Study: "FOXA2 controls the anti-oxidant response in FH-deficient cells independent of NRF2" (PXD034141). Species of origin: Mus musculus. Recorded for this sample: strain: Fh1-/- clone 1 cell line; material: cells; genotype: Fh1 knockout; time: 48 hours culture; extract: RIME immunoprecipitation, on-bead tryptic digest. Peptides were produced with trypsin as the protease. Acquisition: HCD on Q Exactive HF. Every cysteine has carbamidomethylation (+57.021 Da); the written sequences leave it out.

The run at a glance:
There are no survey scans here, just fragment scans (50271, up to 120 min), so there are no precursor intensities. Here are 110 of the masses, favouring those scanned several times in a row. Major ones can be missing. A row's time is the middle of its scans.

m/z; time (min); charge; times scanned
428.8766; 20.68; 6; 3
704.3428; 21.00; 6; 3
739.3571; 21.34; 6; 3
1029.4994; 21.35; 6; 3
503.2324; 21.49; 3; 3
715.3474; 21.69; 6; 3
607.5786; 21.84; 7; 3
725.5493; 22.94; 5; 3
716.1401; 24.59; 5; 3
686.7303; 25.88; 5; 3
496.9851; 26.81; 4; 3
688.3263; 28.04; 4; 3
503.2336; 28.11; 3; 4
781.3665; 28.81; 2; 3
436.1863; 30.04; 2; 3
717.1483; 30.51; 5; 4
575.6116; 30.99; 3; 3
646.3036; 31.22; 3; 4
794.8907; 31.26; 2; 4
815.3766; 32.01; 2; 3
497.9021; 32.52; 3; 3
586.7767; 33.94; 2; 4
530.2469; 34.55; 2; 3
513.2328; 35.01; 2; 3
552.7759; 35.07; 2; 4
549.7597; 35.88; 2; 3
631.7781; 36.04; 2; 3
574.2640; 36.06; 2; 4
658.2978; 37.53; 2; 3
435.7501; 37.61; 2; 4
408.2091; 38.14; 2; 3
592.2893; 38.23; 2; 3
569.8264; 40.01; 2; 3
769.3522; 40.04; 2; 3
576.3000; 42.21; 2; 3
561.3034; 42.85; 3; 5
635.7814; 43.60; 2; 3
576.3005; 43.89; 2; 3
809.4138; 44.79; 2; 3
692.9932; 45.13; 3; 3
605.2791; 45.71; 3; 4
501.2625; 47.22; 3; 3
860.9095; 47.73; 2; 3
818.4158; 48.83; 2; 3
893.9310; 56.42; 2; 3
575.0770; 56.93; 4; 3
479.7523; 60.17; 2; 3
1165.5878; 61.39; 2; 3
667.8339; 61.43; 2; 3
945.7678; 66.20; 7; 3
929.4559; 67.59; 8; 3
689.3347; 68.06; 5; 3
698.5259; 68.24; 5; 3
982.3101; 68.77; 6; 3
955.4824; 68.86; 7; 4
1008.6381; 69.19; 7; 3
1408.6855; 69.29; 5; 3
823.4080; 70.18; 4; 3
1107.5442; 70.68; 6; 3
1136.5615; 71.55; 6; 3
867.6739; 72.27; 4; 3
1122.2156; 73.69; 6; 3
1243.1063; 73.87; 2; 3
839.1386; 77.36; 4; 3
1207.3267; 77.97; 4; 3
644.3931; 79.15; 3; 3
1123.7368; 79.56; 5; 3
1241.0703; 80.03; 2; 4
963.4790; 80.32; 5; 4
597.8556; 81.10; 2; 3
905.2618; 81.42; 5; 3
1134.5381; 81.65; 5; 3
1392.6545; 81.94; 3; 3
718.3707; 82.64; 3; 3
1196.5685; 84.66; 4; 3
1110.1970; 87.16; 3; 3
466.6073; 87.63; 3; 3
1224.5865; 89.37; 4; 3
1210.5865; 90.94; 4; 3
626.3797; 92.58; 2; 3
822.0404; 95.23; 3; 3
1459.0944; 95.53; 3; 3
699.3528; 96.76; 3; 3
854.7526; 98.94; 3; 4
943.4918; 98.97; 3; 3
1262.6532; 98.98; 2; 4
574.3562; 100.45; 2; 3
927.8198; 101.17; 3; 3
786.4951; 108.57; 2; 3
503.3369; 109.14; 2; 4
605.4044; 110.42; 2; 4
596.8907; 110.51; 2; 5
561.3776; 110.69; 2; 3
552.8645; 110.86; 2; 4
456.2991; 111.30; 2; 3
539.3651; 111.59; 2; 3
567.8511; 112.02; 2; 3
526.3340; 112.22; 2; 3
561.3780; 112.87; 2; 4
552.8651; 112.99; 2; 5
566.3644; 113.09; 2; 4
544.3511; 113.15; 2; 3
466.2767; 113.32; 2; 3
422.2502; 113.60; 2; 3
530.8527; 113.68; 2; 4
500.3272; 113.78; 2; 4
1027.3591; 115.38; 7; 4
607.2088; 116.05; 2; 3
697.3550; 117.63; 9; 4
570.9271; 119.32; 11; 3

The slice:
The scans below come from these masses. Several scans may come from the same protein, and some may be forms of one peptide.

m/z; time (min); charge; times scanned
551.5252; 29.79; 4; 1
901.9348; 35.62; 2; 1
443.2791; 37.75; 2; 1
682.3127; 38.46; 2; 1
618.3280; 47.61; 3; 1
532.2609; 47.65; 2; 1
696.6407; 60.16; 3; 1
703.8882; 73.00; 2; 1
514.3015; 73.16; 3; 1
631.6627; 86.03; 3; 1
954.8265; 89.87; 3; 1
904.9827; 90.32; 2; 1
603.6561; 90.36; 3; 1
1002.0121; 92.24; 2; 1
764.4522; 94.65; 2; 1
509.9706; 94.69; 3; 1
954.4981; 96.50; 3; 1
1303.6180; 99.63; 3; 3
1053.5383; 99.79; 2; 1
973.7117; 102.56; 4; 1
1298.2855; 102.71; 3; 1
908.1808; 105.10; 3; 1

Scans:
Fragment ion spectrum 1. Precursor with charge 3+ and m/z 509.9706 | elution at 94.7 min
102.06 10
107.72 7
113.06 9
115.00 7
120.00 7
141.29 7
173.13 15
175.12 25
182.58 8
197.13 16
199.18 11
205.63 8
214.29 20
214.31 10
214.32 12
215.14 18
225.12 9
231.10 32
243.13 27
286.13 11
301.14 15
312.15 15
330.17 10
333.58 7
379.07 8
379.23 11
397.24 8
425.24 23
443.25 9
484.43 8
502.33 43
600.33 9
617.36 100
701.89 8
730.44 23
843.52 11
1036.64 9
Suggested sequence: ELSILELLN[Deamidated]TLLR 99%
Protein: Myb-binding protein 1A (Mybbp1a, Q7TPV4)
Ions assigned: 175.12 is y1 | 502.33 is y4 | 617.36 is y5 | 730.44 is y6 | 843.52 is y7 | 243.13 is b2 | 330.17 is b3 | 443.25 is b4 | 600.33 is y5-NH3 | 225.12 is b2-H2O | 312.15 is b3-H2O | 425.24 is b4-H2O | 102.06 is a1 | 215.14 is a2

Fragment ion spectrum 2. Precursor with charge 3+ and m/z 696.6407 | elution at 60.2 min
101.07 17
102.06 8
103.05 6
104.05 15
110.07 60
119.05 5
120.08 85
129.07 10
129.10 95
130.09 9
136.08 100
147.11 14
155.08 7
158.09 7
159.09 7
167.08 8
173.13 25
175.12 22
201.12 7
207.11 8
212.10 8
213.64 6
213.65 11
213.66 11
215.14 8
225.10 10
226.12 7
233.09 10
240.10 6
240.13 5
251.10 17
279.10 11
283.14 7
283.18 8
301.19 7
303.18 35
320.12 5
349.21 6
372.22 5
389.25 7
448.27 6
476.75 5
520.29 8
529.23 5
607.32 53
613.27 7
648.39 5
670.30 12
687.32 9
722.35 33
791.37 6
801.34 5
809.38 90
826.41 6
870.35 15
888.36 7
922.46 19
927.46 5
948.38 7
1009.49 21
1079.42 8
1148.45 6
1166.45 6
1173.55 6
Suggested sequence: YDPGHSFSGMSLSDSMTLR 99%
Protein: Crystallin beta-gamma domain containing 1 (Crybg1, A0A0G2JG52)
Ions assigned: 175.12 is y1 | 389.25 is y3 | 520.29 is y4 | 607.32 is y5 | 722.35 is y6 | 809.38 is y7 | 922.46 is y8 | 1009.49 is y9 | 279.10 is b2 | 948.38 is b9 | 1079.42 is b10 | 1166.45 is b11 | 158.09 is y1-NH3 | 372.22 is y3-NH3 | 791.37 is y7-H2O | 1148.45 is b11-H2O | 251.10 is a2 | 155.08 is internal PG | 173.13 is internal SL-CO | 201.12 is internal SL | 215.14 is internal TL | 225.10 is internal HS | 320.12 is internal SMT | 613.27 is internal PGHSFS | 104.05 is immonium M | 110.07 is immonium H | 120.08 is immonium F | 136.08 is immonium Y

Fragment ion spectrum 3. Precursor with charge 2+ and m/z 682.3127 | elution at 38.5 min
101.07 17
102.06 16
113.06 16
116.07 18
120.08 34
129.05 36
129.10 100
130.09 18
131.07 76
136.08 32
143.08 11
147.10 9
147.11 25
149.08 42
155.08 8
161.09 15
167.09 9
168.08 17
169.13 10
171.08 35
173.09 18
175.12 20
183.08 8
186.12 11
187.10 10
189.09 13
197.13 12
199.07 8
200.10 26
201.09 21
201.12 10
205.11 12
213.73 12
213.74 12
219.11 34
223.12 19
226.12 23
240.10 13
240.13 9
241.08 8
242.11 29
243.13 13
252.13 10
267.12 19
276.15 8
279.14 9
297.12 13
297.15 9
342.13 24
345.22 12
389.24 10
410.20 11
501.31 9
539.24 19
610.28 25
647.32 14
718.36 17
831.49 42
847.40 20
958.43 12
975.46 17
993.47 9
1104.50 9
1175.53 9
Suggested sequence: STAEQEAEELEK 99%
Protein: Targeting protein for Xklp2 (Tpx2, A2APB8)
Ions assigned: 147.11 is y1 | 276.15 is y2 | 389.24 is y3 | 647.32 is y5 | 718.36 is y6 | 847.40 is y7 | 975.46 is y8 | 1104.50 is y9 | 1175.53 is y10 | 189.09 is b2 | 129.10 is y1-H2O | 130.09 is y1-NH3 | 958.43 is y8-NH3 | 171.08 is b2-H2O | 242.11 is b3-H2O | 161.09 is a2 | 101.07 is immonium Q | 102.06 is immonium E

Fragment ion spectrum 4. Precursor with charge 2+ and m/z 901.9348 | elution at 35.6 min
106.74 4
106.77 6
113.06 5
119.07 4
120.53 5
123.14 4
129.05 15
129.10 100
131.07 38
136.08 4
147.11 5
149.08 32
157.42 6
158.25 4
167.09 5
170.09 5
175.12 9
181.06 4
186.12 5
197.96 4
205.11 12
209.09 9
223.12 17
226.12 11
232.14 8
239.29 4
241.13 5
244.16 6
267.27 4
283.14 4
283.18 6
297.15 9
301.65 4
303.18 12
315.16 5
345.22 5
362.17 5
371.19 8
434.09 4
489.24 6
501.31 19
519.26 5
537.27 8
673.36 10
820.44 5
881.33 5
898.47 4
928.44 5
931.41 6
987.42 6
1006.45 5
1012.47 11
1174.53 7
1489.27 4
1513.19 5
Suggested sequence: none found

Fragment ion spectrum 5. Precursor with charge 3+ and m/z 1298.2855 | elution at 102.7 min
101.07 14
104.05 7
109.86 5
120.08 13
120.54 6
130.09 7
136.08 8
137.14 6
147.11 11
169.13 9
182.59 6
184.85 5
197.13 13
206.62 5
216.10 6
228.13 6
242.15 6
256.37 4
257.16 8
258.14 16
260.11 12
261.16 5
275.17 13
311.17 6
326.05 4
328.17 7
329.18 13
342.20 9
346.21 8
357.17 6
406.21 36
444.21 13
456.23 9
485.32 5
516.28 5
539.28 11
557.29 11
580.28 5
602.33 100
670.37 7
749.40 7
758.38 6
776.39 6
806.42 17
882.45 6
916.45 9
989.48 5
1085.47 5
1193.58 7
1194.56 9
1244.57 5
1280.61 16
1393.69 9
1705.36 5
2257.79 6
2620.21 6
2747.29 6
Suggested sequence: ISQIDLFTEPEGLGLLNSYFDDTEEMQGFPVMQK as its M+1 isotope 80%; or ISQIDLFTEPEGLGLLN[Deamidated]SYFDDTEEMQGFPVMQK 10%
Protein: Crystallin beta-gamma domain containing 1 (Crybg1, A0A0G2JG52)
Ions assigned for the leading candidate: 147.11 is y1 | 275.17 is y2 | 406.21 is y3 | 602.33 is y5 | 749.40 is y6 | 806.42 is y7 | 1194.56 is y10 | 329.18 is b3 | 557.29 is b5 | 670.37 is b6 | 130.09 is y1-NH3 | 257.16 is y2-H2O | 258.14 is y2-NH3 | 311.17 is b3-H2O | 539.28 is b5-H2O | 169.13 is internal PV-CO | 197.13 is internal PV | 216.10 is internal SQ | 228.13 is internal LN | 242.15 is internal QI | 260.11 is internal MQ | 261.16 is internal LF | 328.17 is internal PVM | 342.20 is internal IDL | 357.17 is internal QID | 444.21 is internal SQID | 456.23 is internal PVMQ | 101.07 is immonium Q | 104.05 is immonium M | 120.08 is immonium F | 136.08 is immonium Y

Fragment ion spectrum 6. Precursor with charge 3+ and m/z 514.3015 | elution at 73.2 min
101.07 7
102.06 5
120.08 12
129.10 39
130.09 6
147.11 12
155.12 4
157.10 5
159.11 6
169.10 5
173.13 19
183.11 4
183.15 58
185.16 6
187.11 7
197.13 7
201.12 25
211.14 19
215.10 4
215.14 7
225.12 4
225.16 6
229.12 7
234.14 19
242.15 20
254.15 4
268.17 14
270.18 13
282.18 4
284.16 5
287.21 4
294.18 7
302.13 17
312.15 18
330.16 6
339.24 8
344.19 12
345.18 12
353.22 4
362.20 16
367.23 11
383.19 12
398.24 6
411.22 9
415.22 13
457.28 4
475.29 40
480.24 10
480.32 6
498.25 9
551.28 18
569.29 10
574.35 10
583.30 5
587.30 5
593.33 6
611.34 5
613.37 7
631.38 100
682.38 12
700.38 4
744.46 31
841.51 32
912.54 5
Suggested sequence: LSVDLTAPLGVLQSK 99%
Protein: Myb-binding protein 1A (Mybbp1a, Q7TPV4)
Ions assigned: 147.11 is y1 | 234.14 is y2 | 362.20 is y3 | 475.29 is y4 | 574.35 is y5 | 631.38 is y6 | 744.46 is y7 | 841.51 is y8 | 912.54 is y9 | 201.12 is b2 | 415.22 is b4 | 700.38 is b7 | 129.10 is y1-H2O | 130.09 is y1-NH3 | 344.19 is y3-H2O | 345.18 is y3-NH3 | 457.28 is y4-H2O | 613.37 is y6-H2O | 183.11 is b2-H2O | 282.18 is b3-H2O | 611.34 is b6-H2O | 682.38 is b7-H2O | 173.13 is a2 | 157.10 is internal GV | 159.11 is internal SV-CO | 169.10 is internal AP | 183.15 is internal PL-CO | 187.11 is internal SV | 197.13 is internal LT-H2O | 211.14 is internal PL | 215.10 is internal VD | 215.14 is internal LT | 229.12 is internal DL | 242.15 is internal LQ | 268.17 is internal PLG | 270.18 is internal LGV | 302.13 is internal SVD | 312.15 is internal DLT-H2O | 330.16 is internal DLT | 367.23 is internal PLGV | 398.24 is internal GVLQ | 480.32 is internal PLGVL | 101.07 is immonium Q

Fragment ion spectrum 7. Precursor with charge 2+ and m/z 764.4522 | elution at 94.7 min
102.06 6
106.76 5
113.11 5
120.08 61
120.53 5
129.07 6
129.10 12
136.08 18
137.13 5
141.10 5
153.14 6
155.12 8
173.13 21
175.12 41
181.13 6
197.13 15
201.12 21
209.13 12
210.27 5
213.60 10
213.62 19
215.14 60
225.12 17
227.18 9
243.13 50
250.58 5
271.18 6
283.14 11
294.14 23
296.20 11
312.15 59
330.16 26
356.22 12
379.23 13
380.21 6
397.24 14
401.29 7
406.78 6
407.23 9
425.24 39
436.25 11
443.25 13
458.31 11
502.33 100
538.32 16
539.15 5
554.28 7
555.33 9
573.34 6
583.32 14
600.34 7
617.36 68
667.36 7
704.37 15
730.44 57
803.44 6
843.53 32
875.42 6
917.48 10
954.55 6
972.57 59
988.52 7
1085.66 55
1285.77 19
Same neutral mass as scan 1, in a different charge state and at about the same time. The peaks in common include that scan's b2, b3, b4, y1, y4, y5, y6 and y7.
Suggested sequence: ELSILELLN[Deamidated]TLLR 99%
Protein: Myb-binding protein 1A (Mybbp1a, Q7TPV4)
Ions assigned: 175.12 is y1 | 401.29 is y3 | 502.33 is y4 | 617.36 is y5 | 730.44 is y6 | 843.53 is y7 | 972.57 is y8 | 1085.66 is y9 | 1285.77 is y11 | 243.13 is b2 | 330.16 is b3 | 443.25 is b4 | 271.18 is y2-NH3 | 600.34 is y5-NH3 | 954.55 is y8-H2O | 225.12 is b2-H2O | 312.15 is b3-H2O | 425.24 is b4-H2O | 538.32 is b5-H2O | 667.36 is b6-H2O | 102.06 is a1 | 215.14 is a2 | 173.13 is internal LS-CO | 201.12 is internal LS | 227.18 is internal IL | 356.22 is internal ILE

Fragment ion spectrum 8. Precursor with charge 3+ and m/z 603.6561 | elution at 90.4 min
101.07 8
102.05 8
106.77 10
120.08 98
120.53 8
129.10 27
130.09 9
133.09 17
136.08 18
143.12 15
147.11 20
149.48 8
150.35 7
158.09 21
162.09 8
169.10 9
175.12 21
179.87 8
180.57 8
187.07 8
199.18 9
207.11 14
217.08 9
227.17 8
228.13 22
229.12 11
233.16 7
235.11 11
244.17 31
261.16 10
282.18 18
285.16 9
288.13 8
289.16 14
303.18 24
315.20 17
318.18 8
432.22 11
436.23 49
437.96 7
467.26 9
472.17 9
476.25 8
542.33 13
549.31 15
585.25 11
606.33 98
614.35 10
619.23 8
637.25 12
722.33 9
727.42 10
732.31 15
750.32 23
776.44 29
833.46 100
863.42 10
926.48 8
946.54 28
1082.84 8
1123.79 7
Suggested sequence: FSADTDILLGGLGLFGGR 99%
Protein: E3 ubiquitin-protein ligase MYCBP2 (Mycbp2, Q7TPH6)
Ions assigned: 175.12 is y1 | 289.16 is y3 | 436.23 is y4 | 549.31 is y5 | 606.33 is y6 | 776.44 is y8 | 833.46 is y9 | 946.54 is y10 | 235.11 is b2 | 637.25 is b6 | 750.32 is b7 | 863.42 is b8 | 158.09 is y1-NH3 | 288.13 is b3-H2O | 619.23 is b6-H2O | 732.31 is b7-H2O | 207.11 is a2 | 722.33 is a7 | 187.07 is internal AD | 199.18 is internal IL-CO | 217.08 is internal DT | 227.17 is internal IL | 228.13 is internal LGG | 229.12 is internal DI | 233.16 is internal LF-CO | 261.16 is internal LF | 285.16 is internal GGLG | 318.18 is internal GLF | 120.08 is immonium F

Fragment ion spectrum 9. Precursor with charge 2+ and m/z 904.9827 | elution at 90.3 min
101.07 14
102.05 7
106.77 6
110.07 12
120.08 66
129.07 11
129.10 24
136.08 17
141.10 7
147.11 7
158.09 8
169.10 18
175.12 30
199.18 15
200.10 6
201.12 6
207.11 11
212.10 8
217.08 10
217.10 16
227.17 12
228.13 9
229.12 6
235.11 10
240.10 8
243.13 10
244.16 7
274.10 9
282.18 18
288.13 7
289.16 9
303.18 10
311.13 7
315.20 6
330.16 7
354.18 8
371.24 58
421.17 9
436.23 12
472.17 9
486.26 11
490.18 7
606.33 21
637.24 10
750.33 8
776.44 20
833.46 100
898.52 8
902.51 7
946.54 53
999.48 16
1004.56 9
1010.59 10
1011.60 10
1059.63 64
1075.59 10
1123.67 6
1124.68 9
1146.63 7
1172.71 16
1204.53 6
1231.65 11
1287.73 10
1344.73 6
Same neutral mass as scan 8, at another charge and at about the same time. Shared peaks include that scan's b7, y1, y3, y4, y6, y8, y9 and y10.
Suggested sequence: FSADTDILLGGLGLFGGR 99%
Protein: E3 ubiquitin-protein ligase MYCBP2 (Mycbp2, Q7TPH6)
Ions assigned: 175.12 is y1 | 289.16 is y3 | 436.23 is y4 | 606.33 is y6 | 776.44 is y8 | 833.46 is y9 | 946.54 is y10 | 1059.63 is y11 | 1172.71 is y12 | 1287.73 is y13 | 235.11 is b2 | 421.17 is b4 | 637.24 is b6 | 750.33 is b7 | 158.09 is y1-NH3 | 217.10 is b2-H2O | 288.13 is b3-H2O | 207.11 is a2 | 199.18 is internal IL-CO | 201.12 is internal DI-CO | 217.08 is internal DT | 227.17 is internal IL | 228.13 is internal LGG | 229.12 is internal DI | 274.10 is internal SAD | 330.16 is internal TDI | 120.08 is immonium F
Another precursor seems to contribute: GLLRPSTATLLLEAQAATGFLVDPVR [z=3] - 371.24 is y3 | 486.26 is y4 | 902.51 is y8 | 1010.59 is b10 | 1123.67 is b11

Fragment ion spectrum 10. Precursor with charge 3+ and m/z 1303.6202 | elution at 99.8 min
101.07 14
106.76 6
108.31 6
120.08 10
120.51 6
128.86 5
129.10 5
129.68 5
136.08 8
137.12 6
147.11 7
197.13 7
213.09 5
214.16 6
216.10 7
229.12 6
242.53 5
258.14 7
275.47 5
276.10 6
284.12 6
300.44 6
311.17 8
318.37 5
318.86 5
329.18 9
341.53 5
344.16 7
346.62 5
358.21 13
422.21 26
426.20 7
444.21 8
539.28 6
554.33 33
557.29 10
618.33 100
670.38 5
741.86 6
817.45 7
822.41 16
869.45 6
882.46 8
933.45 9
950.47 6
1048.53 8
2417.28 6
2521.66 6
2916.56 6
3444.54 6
Suggested sequence: ISQIDLFTEPEGLGLLNSYFDDTEEMQGFPVM[Oxidation]QK as its M+1 isotope 80%; or ISQIDLFTEPEGLGLLN[Deamidated]SYFDDTEEMQGFPVM[Oxidation]QK 5%
Protein: Crystallin beta-gamma domain containing 1 (Crybg1, A0A0G2JG52)
Ions assigned for the leading candidate: 147.11 is y1 | 422.21 is y3 | 618.33 is y5 | 822.41 is y7 | 950.47 is y8 | 329.18 is b3 | 557.29 is b5 | 670.38 is b6 | 817.45 is b7 | 129.10 is y1-H2O | 258.14 is y2-NH3 | 358.21 is y3-CH4SO | 554.33 is y5-CH4SO | 933.45 is y8-NH3 | 311.17 is b3-H2O | 539.28 is b5-H2O | 197.13 is internal PV | 216.10 is internal SQ | 229.12 is internal ID | 276.10 is internal M[Oxidation]Q | 284.12 is internal PEG | 344.16 is internal PVM[Oxidation] | 444.21 is internal SQID | 101.07 is immonium Q | 120.08 is immonium F | 136.08 is immonium Y

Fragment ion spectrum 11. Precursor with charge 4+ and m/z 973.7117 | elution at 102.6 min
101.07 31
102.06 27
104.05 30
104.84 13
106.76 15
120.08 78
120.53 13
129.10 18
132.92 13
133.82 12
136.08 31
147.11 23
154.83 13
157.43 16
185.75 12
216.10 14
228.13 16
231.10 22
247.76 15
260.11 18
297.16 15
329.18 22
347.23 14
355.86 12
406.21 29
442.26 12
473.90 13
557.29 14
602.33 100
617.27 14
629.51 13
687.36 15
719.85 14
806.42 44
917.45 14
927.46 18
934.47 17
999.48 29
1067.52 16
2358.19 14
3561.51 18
Suggested sequence: ISQIDLFTEPEGLGLLNSYFDDTEEMQGFPVMQK 60%
Protein: Crystallin beta-gamma domain containing 1 (Crybg1, A0A0G2JG52), if the peptide is right
Ions assigned: 147.11 is y1 | 406.21 is y3 | 602.33 is y5 | 806.42 is y7 | 934.47 is y8 | 329.18 is b3 | 442.26 is b4 | 557.29 is b5 | 129.10 is y1-H2O | 917.45 is y8-NH3 | 216.10 is internal SQ | 228.13 is internal LN | 231.10 is internal TE | 260.11 is internal MQ | 101.07 is immonium Q | 102.06 is immonium E | 104.05 is immonium M | 120.08 is immonium F | 136.08 is immonium Y

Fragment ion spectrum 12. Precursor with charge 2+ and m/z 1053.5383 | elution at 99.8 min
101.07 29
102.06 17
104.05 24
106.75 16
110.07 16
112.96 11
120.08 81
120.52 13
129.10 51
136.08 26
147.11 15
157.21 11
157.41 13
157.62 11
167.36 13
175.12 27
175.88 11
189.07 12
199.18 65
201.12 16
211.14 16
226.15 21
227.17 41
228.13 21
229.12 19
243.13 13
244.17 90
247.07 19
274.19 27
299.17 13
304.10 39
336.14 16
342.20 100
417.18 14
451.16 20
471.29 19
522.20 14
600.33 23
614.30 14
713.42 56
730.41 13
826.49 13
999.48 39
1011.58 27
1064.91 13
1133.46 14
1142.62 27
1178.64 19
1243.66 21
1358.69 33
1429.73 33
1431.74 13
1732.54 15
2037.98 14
Suggested sequence: ILDMGFADTMNAIIENLPK 99%
Protein: Probable ATP-dependent RNA helicase DDX10 (Ddx10, Q80Y44)
Ions assigned: 147.11 is y1 | 244.17 is y2 | 471.29 is y4 | 600.33 is y5 | 713.42 is y6 | 826.49 is y7 | 1011.58 is y9 | 1142.62 is y10 | 1243.66 is y11 | 1358.69 is y12 | 1429.73 is y13 | 227.17 is b2 | 342.20 is b3 | 129.10 is y1-H2O | 226.15 is y2-H2O | 199.18 is a2 | 189.07 is internal MG | 201.12 is internal LD-CO | 211.14 is internal LP | 228.13 is internal NL | 229.12 is internal LD | 243.13 is internal IE | 247.07 is internal DM | 299.17 is internal NAI | 304.10 is internal DMG | 336.14 is internal MGF | 417.18 is internal LDMG | 451.16 is internal DMGF | 102.06 is immonium E | 104.05 is immonium M | 120.08 is immonium F

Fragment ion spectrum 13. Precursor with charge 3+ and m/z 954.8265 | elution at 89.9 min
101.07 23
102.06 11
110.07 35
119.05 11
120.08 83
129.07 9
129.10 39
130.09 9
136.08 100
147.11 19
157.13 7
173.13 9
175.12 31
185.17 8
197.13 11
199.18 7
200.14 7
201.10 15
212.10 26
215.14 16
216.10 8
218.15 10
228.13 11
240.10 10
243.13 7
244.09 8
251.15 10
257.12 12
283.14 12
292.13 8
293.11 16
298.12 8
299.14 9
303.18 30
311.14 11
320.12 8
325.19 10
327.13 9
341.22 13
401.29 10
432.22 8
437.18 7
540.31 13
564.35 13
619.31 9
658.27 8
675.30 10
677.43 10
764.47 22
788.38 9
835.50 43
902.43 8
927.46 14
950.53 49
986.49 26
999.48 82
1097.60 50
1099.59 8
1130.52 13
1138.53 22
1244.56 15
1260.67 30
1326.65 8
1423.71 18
Suggested sequence: LVQQAGSQADASVALYYFN[Deamidated]ASLYLLR 99%
Protein: Myb-binding protein 1A (Mybbp1a, Q7TPV4)
Ions assigned: 175.12 is y1 | 401.29 is y3 | 564.35 is y4 | 677.43 is y5 | 764.47 is y6 | 835.50 is y7 | 950.53 is y8 | 1097.60 is y9 | 1260.67 is y10 | 1423.71 is y11 | 341.22 is b3 | 540.31 is b5 | 1326.65 is b14 | 185.17 is a2 | 129.07 is internal AG | 200.14 is internal VQ-CO | 216.10 is internal SQ | 228.13 is internal VQ | 257.12 is internal QQ | 283.14 is internal YF-CO | 299.14 is internal YY-CO | 311.14 is internal YF | 327.13 is internal YY | 101.07 is immonium Q | 120.08 is immonium F | 136.08 is immonium Y

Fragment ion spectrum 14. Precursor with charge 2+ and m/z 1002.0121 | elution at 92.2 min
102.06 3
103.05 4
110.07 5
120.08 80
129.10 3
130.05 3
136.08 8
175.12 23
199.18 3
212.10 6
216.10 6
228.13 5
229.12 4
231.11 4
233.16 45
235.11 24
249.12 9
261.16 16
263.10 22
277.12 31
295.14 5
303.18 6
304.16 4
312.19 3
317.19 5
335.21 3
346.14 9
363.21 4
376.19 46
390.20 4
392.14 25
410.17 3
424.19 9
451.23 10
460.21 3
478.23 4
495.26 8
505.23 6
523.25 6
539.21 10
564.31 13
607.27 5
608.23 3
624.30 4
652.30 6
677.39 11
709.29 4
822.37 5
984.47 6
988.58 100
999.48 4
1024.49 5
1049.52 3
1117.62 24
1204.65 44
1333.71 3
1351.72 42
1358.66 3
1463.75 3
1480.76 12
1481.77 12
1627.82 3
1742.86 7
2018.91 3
Suggested sequence: FIDFEFSEPTIILFER 99%
Protein: Crystallin beta-gamma domain containing 1 (Crybg1, A0A0G2JG52)
Ions assigned: 175.12 is y1 | 304.16 is y2 | 451.23 is y3 | 564.31 is y4 | 677.39 is y5 | 988.58 is y8 | 1117.62 is y9 | 1204.65 is y10 | 1351.72 is y11 | 1480.76 is y12 | 1627.82 is y13 | 1742.86 is y14 | 261.16 is b2 | 376.19 is b3 | 523.25 is b4 | 652.30 is b5 | 1333.71 is y11-H2O | 1463.75 is y12-NH3 | 233.16 is a2 | 495.26 is a4 | 624.30 is a5 | 229.12 is internal ID | 235.11 is internal FS | 249.12 is internal FE-CO | 263.10 is internal DF | 277.12 is internal FE | 312.19 is internal PTI | 390.20 is internal LFE | 392.14 is internal DFE | 424.19 is internal FEF | 505.23 is internal IDFE | 539.21 is internal DFEF | 102.06 is immonium E | 120.08 is immonium F | 1481.77 is y12 13C

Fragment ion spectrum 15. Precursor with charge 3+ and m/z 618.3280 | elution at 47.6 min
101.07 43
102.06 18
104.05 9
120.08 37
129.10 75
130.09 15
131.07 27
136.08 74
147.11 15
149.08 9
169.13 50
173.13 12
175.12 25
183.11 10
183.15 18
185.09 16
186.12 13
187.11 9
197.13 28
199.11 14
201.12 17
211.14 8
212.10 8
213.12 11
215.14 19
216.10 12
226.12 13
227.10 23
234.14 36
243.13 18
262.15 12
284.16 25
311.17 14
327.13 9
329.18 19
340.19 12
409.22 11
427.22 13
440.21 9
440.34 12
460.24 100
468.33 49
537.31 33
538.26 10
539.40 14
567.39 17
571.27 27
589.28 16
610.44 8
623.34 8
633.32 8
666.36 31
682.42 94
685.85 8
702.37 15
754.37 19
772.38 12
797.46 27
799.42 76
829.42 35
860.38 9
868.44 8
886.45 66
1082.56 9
Suggested sequence: LSQVNGATPVSPIEPESK 99%
Protein: Myb-binding protein 1A (Mybbp1a, Q7TPV4)
Ions assigned: 147.11 is y1 | 234.14 is y2 | 460.24 is y4 | 589.28 is y5 | 702.37 is y6 | 799.42 is y7 | 886.45 is y8 | 1082.56 is y10 | 201.12 is b2 | 329.18 is b3 | 129.10 is y1-H2O | 130.09 is y1-NH3 | 571.27 is y5-H2O | 183.11 is b2-H2O | 311.17 is b3-H2O | 754.37 is b8-NH3 | 173.13 is a2 | 284.16 is internal PVS | 340.19 is internal PIE | 427.22 is internal SPIE | 623.34 is internal PVSPIE | 101.07 is immonium Q | 102.06 is immonium E

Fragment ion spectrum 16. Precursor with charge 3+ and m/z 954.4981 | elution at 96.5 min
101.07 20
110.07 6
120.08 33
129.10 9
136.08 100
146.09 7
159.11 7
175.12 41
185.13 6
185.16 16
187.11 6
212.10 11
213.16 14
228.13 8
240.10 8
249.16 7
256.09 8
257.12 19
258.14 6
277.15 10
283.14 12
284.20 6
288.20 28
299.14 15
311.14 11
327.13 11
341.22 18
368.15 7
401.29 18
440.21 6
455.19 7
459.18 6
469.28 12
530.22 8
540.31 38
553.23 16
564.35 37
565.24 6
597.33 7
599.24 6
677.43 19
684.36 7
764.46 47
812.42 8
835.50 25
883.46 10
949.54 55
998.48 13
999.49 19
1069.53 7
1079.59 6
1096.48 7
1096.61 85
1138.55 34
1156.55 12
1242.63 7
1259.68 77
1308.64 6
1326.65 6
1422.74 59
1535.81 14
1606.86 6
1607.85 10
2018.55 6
Relative to scan 13, the neutral mass is about 0.99 Da lighter. The peaks in common include scan 13's b5, b14, y1, y3, y4, y5, y6 and y7. Moved by the same mass: that scan's y8 to 949.54, y9 to 1096.61, y10 to 1259.68, y11 to 1422.74.
Suggested sequence: LVQQAGSQADASVALYYFNASLYLLR 99%
Protein: Myb-binding protein 1A (Mybbp1a, Q7TPV4)
Ions assigned: 175.12 is y1 | 288.20 is y2 | 401.29 is y3 | 564.35 is y4 | 677.43 is y5 | 764.46 is y6 | 835.50 is y7 | 949.54 is y8 | 1096.61 is y9 | 1259.68 is y10 | 1422.74 is y11 | 1535.81 is y12 | 1606.86 is y13 | 213.16 is b2 | 341.22 is b3 | 469.28 is b4 | 540.31 is b5 | 597.33 is b6 | 684.36 is b7 | 812.42 is b8 | 883.46 is b9 | 998.48 is b10 | 1069.53 is b11 | 1156.55 is b12 | 1326.65 is b14 | 1079.59 is y9-NH3 | 1138.55 is b12-H2O | 1308.64 is b14-H2O | 185.16 is a2 | 159.11 is internal SV-CO | 185.13 is internal AL | 187.11 is internal SV | 228.13 is internal VQ | 249.16 is internal LY-CO | 257.12 is internal QQ | 258.14 is internal ASV | 277.15 is internal LY | 283.14 is internal YF-CO | 284.20 is internal VAL | 299.14 is internal YY-CO | 311.14 is internal YF | 327.13 is internal YY | 440.21 is internal LYY | 101.07 is immonium Q | 120.08 is immonium F | 136.08 is immonium Y

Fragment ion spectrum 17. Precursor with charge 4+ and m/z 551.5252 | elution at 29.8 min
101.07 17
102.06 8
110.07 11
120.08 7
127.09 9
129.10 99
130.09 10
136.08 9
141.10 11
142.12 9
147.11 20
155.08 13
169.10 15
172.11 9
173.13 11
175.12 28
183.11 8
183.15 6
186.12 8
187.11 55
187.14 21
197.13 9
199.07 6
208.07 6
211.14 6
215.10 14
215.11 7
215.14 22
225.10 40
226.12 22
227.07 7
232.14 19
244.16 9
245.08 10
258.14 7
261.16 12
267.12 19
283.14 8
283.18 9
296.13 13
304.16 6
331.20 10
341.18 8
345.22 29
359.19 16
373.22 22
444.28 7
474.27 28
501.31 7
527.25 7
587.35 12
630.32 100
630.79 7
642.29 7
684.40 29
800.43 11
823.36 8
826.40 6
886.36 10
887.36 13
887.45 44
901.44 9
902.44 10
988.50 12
Suggested sequence: SHAEGPQRPGQDATSPLTPTR 90%
Protein: Crystallin beta-gamma domain containing 1 (Crybg1, A0A0G2JG52)
Ions assigned: 175.12 is y1 | 373.22 is y3 | 474.27 is y4 | 587.35 is y5 | 684.40 is y6 | 225.10 is b2 | 296.13 is b3 | 630.79 is b12 2+ | 101.07 is immonium Q | 102.06 is immonium E | 110.07 is immonium H

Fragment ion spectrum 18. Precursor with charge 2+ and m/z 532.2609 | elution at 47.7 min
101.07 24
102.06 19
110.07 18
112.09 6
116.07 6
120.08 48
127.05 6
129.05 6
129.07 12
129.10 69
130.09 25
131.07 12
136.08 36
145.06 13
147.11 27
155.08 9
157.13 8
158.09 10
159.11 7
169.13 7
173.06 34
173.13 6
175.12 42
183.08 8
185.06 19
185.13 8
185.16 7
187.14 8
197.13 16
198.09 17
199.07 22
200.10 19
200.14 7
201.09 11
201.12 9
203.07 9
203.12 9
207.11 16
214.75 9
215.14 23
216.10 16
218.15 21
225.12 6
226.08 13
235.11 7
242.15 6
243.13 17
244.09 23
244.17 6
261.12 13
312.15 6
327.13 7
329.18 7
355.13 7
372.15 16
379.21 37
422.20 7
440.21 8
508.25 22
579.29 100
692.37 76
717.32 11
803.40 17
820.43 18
Suggested sequence: NQELLSM[Oxidation]GR 30%
Protein: Nephrocystin-3 (Nphp3, Q7TNH6), if the peptide is right
Ions assigned: 175.12 is y1 | 579.29 is y5 | 692.37 is y6 | 372.15 is b3 | 158.09 is y1-NH3 | 803.40 is y7-H2O | 226.08 is b2-NH3 | 355.13 is b3-NH3 | 101.07 is immonium Q | 102.06 is immonium E | 112.09 is immonium R-NH3

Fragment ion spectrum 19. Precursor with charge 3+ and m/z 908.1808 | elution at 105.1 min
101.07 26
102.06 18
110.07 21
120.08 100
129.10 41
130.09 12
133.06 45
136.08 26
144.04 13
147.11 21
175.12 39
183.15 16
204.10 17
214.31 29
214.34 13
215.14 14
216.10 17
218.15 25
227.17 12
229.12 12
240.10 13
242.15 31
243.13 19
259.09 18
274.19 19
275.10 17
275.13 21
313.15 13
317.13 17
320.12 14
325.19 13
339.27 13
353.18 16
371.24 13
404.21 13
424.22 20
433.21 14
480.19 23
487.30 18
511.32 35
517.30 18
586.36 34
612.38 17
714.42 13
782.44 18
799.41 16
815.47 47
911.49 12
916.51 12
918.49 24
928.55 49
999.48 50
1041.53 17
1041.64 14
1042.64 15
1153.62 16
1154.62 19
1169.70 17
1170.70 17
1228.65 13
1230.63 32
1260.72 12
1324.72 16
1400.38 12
Suggested sequence: QQLAELVVEEAEVLQILTQVNVVR as its M+2 isotope 90%
Protein: Probable ATP-dependent RNA helicase DDX49 (Ddx49, Q4FZF3)
Ions assigned: 175.12 is y1 | 274.19 is y2 | 487.30 is y4 | 586.36 is y5 | 714.42 is y6 | 815.47 is y7 | 928.55 is y8 | 1041.64 is y9 | 1169.70 is y10 | 782.44 is b7 | 911.49 is y16-H2O 2+ | 240.10 is b2-NH3 | 353.18 is b3-NH3 | 424.22 is b4-NH3 | 101.07 is a1 | 102.06 is immonium E | 1170.70 is y10 13C

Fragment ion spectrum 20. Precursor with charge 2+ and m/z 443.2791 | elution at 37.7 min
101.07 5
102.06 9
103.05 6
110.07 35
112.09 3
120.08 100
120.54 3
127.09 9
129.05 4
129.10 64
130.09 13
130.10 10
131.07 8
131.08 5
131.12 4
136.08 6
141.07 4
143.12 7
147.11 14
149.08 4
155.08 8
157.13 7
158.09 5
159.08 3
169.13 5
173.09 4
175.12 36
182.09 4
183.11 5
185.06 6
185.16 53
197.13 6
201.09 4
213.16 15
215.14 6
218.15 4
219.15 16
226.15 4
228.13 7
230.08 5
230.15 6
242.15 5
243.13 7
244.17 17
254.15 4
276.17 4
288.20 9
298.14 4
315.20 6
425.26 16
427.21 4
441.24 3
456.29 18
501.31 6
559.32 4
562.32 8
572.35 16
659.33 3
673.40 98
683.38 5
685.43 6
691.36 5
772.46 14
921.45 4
Suggested sequence: IVTALNVR 95%
Protein: WD repeat-containing protein 46 (Wdr46, Q9Z0H1)
Ions assigned: 175.12 is y1 | 501.31 is y4 | 572.35 is y5 | 673.40 is y6 | 772.46 is y7 | 213.16 is b2 | 158.09 is y1-NH3 | 185.16 is a2 | 112.09 is immonium R-NH3

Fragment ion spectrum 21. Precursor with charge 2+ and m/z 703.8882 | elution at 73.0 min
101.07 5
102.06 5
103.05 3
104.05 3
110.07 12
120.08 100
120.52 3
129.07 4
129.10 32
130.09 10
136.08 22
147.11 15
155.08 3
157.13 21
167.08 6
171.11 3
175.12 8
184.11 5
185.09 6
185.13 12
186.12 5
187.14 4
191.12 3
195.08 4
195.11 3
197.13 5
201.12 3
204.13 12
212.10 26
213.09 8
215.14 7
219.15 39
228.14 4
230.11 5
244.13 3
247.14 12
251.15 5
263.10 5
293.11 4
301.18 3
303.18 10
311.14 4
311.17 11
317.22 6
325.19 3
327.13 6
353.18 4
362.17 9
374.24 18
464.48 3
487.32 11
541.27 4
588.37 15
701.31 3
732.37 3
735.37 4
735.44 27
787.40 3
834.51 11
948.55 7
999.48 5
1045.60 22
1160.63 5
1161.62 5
Suggested sequence: VFDPNVFTIGLGK 99%
Protein: Crystallin beta-gamma domain containing 1 (Crybg1, A0A0G2JG52)
Ions assigned: 147.11 is y1 | 204.13 is y2 | 317.22 is y3 | 374.24 is y4 | 487.32 is y5 | 588.37 is y6 | 735.44 is y7 | 834.51 is y8 | 948.55 is y9 | 1045.60 is y10 | 1160.63 is y11 | 247.14 is b2 | 362.17 is b3 | 129.10 is y1-H2O | 130.09 is y1-NH3 | 186.12 is y2-H2O | 219.15 is a2 | 171.11 is internal IG | 184.11 is internal PN-CO | 185.09 is internal DP-CO | 187.14 is internal TI-CO | 197.13 is internal TI-H2O | 212.10 is internal PN | 213.09 is internal DP | 215.14 is internal TI | 228.14 is internal GLG | 263.10 is internal FD | 311.17 is internal PNV | 327.13 is internal DPN | 120.08 is immonium F | 1161.62 is y11 13C

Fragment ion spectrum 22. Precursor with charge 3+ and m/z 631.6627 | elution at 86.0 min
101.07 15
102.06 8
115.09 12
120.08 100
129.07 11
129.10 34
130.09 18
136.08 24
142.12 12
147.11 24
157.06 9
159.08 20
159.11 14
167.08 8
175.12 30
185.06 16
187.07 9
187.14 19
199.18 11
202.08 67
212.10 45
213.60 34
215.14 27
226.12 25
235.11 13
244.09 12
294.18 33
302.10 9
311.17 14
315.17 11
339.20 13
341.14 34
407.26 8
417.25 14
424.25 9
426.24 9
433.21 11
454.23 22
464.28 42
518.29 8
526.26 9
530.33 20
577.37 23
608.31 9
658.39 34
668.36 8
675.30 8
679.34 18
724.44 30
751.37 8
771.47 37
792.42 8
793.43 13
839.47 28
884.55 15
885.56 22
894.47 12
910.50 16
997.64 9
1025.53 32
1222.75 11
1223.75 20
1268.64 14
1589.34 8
Suggested sequence: SNLPNVGSVDADFLGLFK 99%
Protein: Crystallin beta-gamma domain containing 1 (Crybg1, A0A0G2JG52)
Ions assigned: 147.11 is y1 | 294.18 is y2 | 407.26 is y3 | 464.28 is y4 | 577.37 is y5 | 724.44 is y6 | 839.47 is y7 | 910.50 is y8 | 1025.53 is y9 | 1268.64 is y12 | 202.08 is b2 | 315.17 is b3 | 526.26 is b5 | 129.10 is y1-H2O | 130.09 is y1-NH3 | 894.47 is y17-H2O 2+ | 185.06 is b2-NH3 | 608.31 is b6-NH3 | 751.37 is b8-H2O | 302.10 is internal DAD | 311.17 is internal PNV | 424.25 is internal LPNV | 433.21 is internal DFLG | 120.08 is immonium F

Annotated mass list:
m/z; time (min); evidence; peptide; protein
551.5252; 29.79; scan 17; SHAEGPQRPGQDATSPLTPTR; Crybg1
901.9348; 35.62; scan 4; unlabelled; -
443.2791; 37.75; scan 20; IVTALNVR; Wdr46
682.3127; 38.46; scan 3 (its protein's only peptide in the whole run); STAEQEAEELEK; Tpx2 (rests on one peptide)
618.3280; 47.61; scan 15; LSQVNGATPVSPIEPESK; Mybbp1a
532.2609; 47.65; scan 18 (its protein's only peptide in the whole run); NQELLSM[Oxidation]GR (only a guess); Nphp3, if the peptide is right (rests on one peptide)
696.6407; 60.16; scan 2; YDPGHSFSGMSLSDSMTLR; Crybg1
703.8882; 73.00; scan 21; VFDPNVFTIGLGK; Crybg1
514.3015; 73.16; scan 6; LSVDLTAPLGVLQSK; Mybbp1a
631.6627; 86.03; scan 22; SNLPNVGSVDADFLGLFK; Crybg1
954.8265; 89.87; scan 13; LVQQAGSQADASVALYYFN[Deamidated]ASLYLLR; Mybbp1a
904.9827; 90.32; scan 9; FSADTDILLGGLGLFGGR; Mycbp2
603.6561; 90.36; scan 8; FSADTDILLGGLGLFGGR; Mycbp2
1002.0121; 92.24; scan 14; FIDFEFSEPTIILFER; Crybg1
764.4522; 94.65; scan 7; ELSILELLN[Deamidated]TLLR; Mybbp1a
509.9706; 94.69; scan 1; ELSILELLN[Deamidated]TLLR; Mybbp1a
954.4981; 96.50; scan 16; LVQQAGSQADASVALYYFNASLYLLR; Mybbp1a
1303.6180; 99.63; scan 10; ISQIDLFTEPEGLGLLNSYFDDTEEMQGFPVM[Oxidation]QK as its M+1 isotope (uncertain); Crybg1
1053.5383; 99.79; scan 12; ILDMGFADTMNAIIENLPK; Ddx10
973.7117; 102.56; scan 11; ISQIDLFTEPEGLGLLNSYFDDTEEMQGFPVMQK (uncertain); Crybg1, if the peptide is right
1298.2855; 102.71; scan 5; ISQIDLFTEPEGLGLLNSYFDDTEEMQGFPVMQK as its M+1 isotope (uncertain); Crybg1
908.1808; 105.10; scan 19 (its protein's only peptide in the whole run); QQLAELVVEEAEVLQILTQVNVVR as its M+2 isotope; Ddx49 (rests on one peptide)

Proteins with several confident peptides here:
- Scans 1, 6, 7, 13, 15 and 16: 4 peptides of Myb-binding protein 1A (Mybbp1a, Q7TPV4). These scans cover residues 907-932, 1079-1091, 1098-1112 and 1270-1287 of its 1344 residues.
- Scans 2, 5, 10, 14, 17, 21 and 22: 6 peptides of Crystallin beta-gamma domain containing 1 (Crybg1, A0A0G2JG52). These scans cover residues 1012-1032, 1097-1109, 1317-1334, 1338-1356, 1466-1499 and 1838-1853 of its 2065 residues. Scan 11 may belong here too.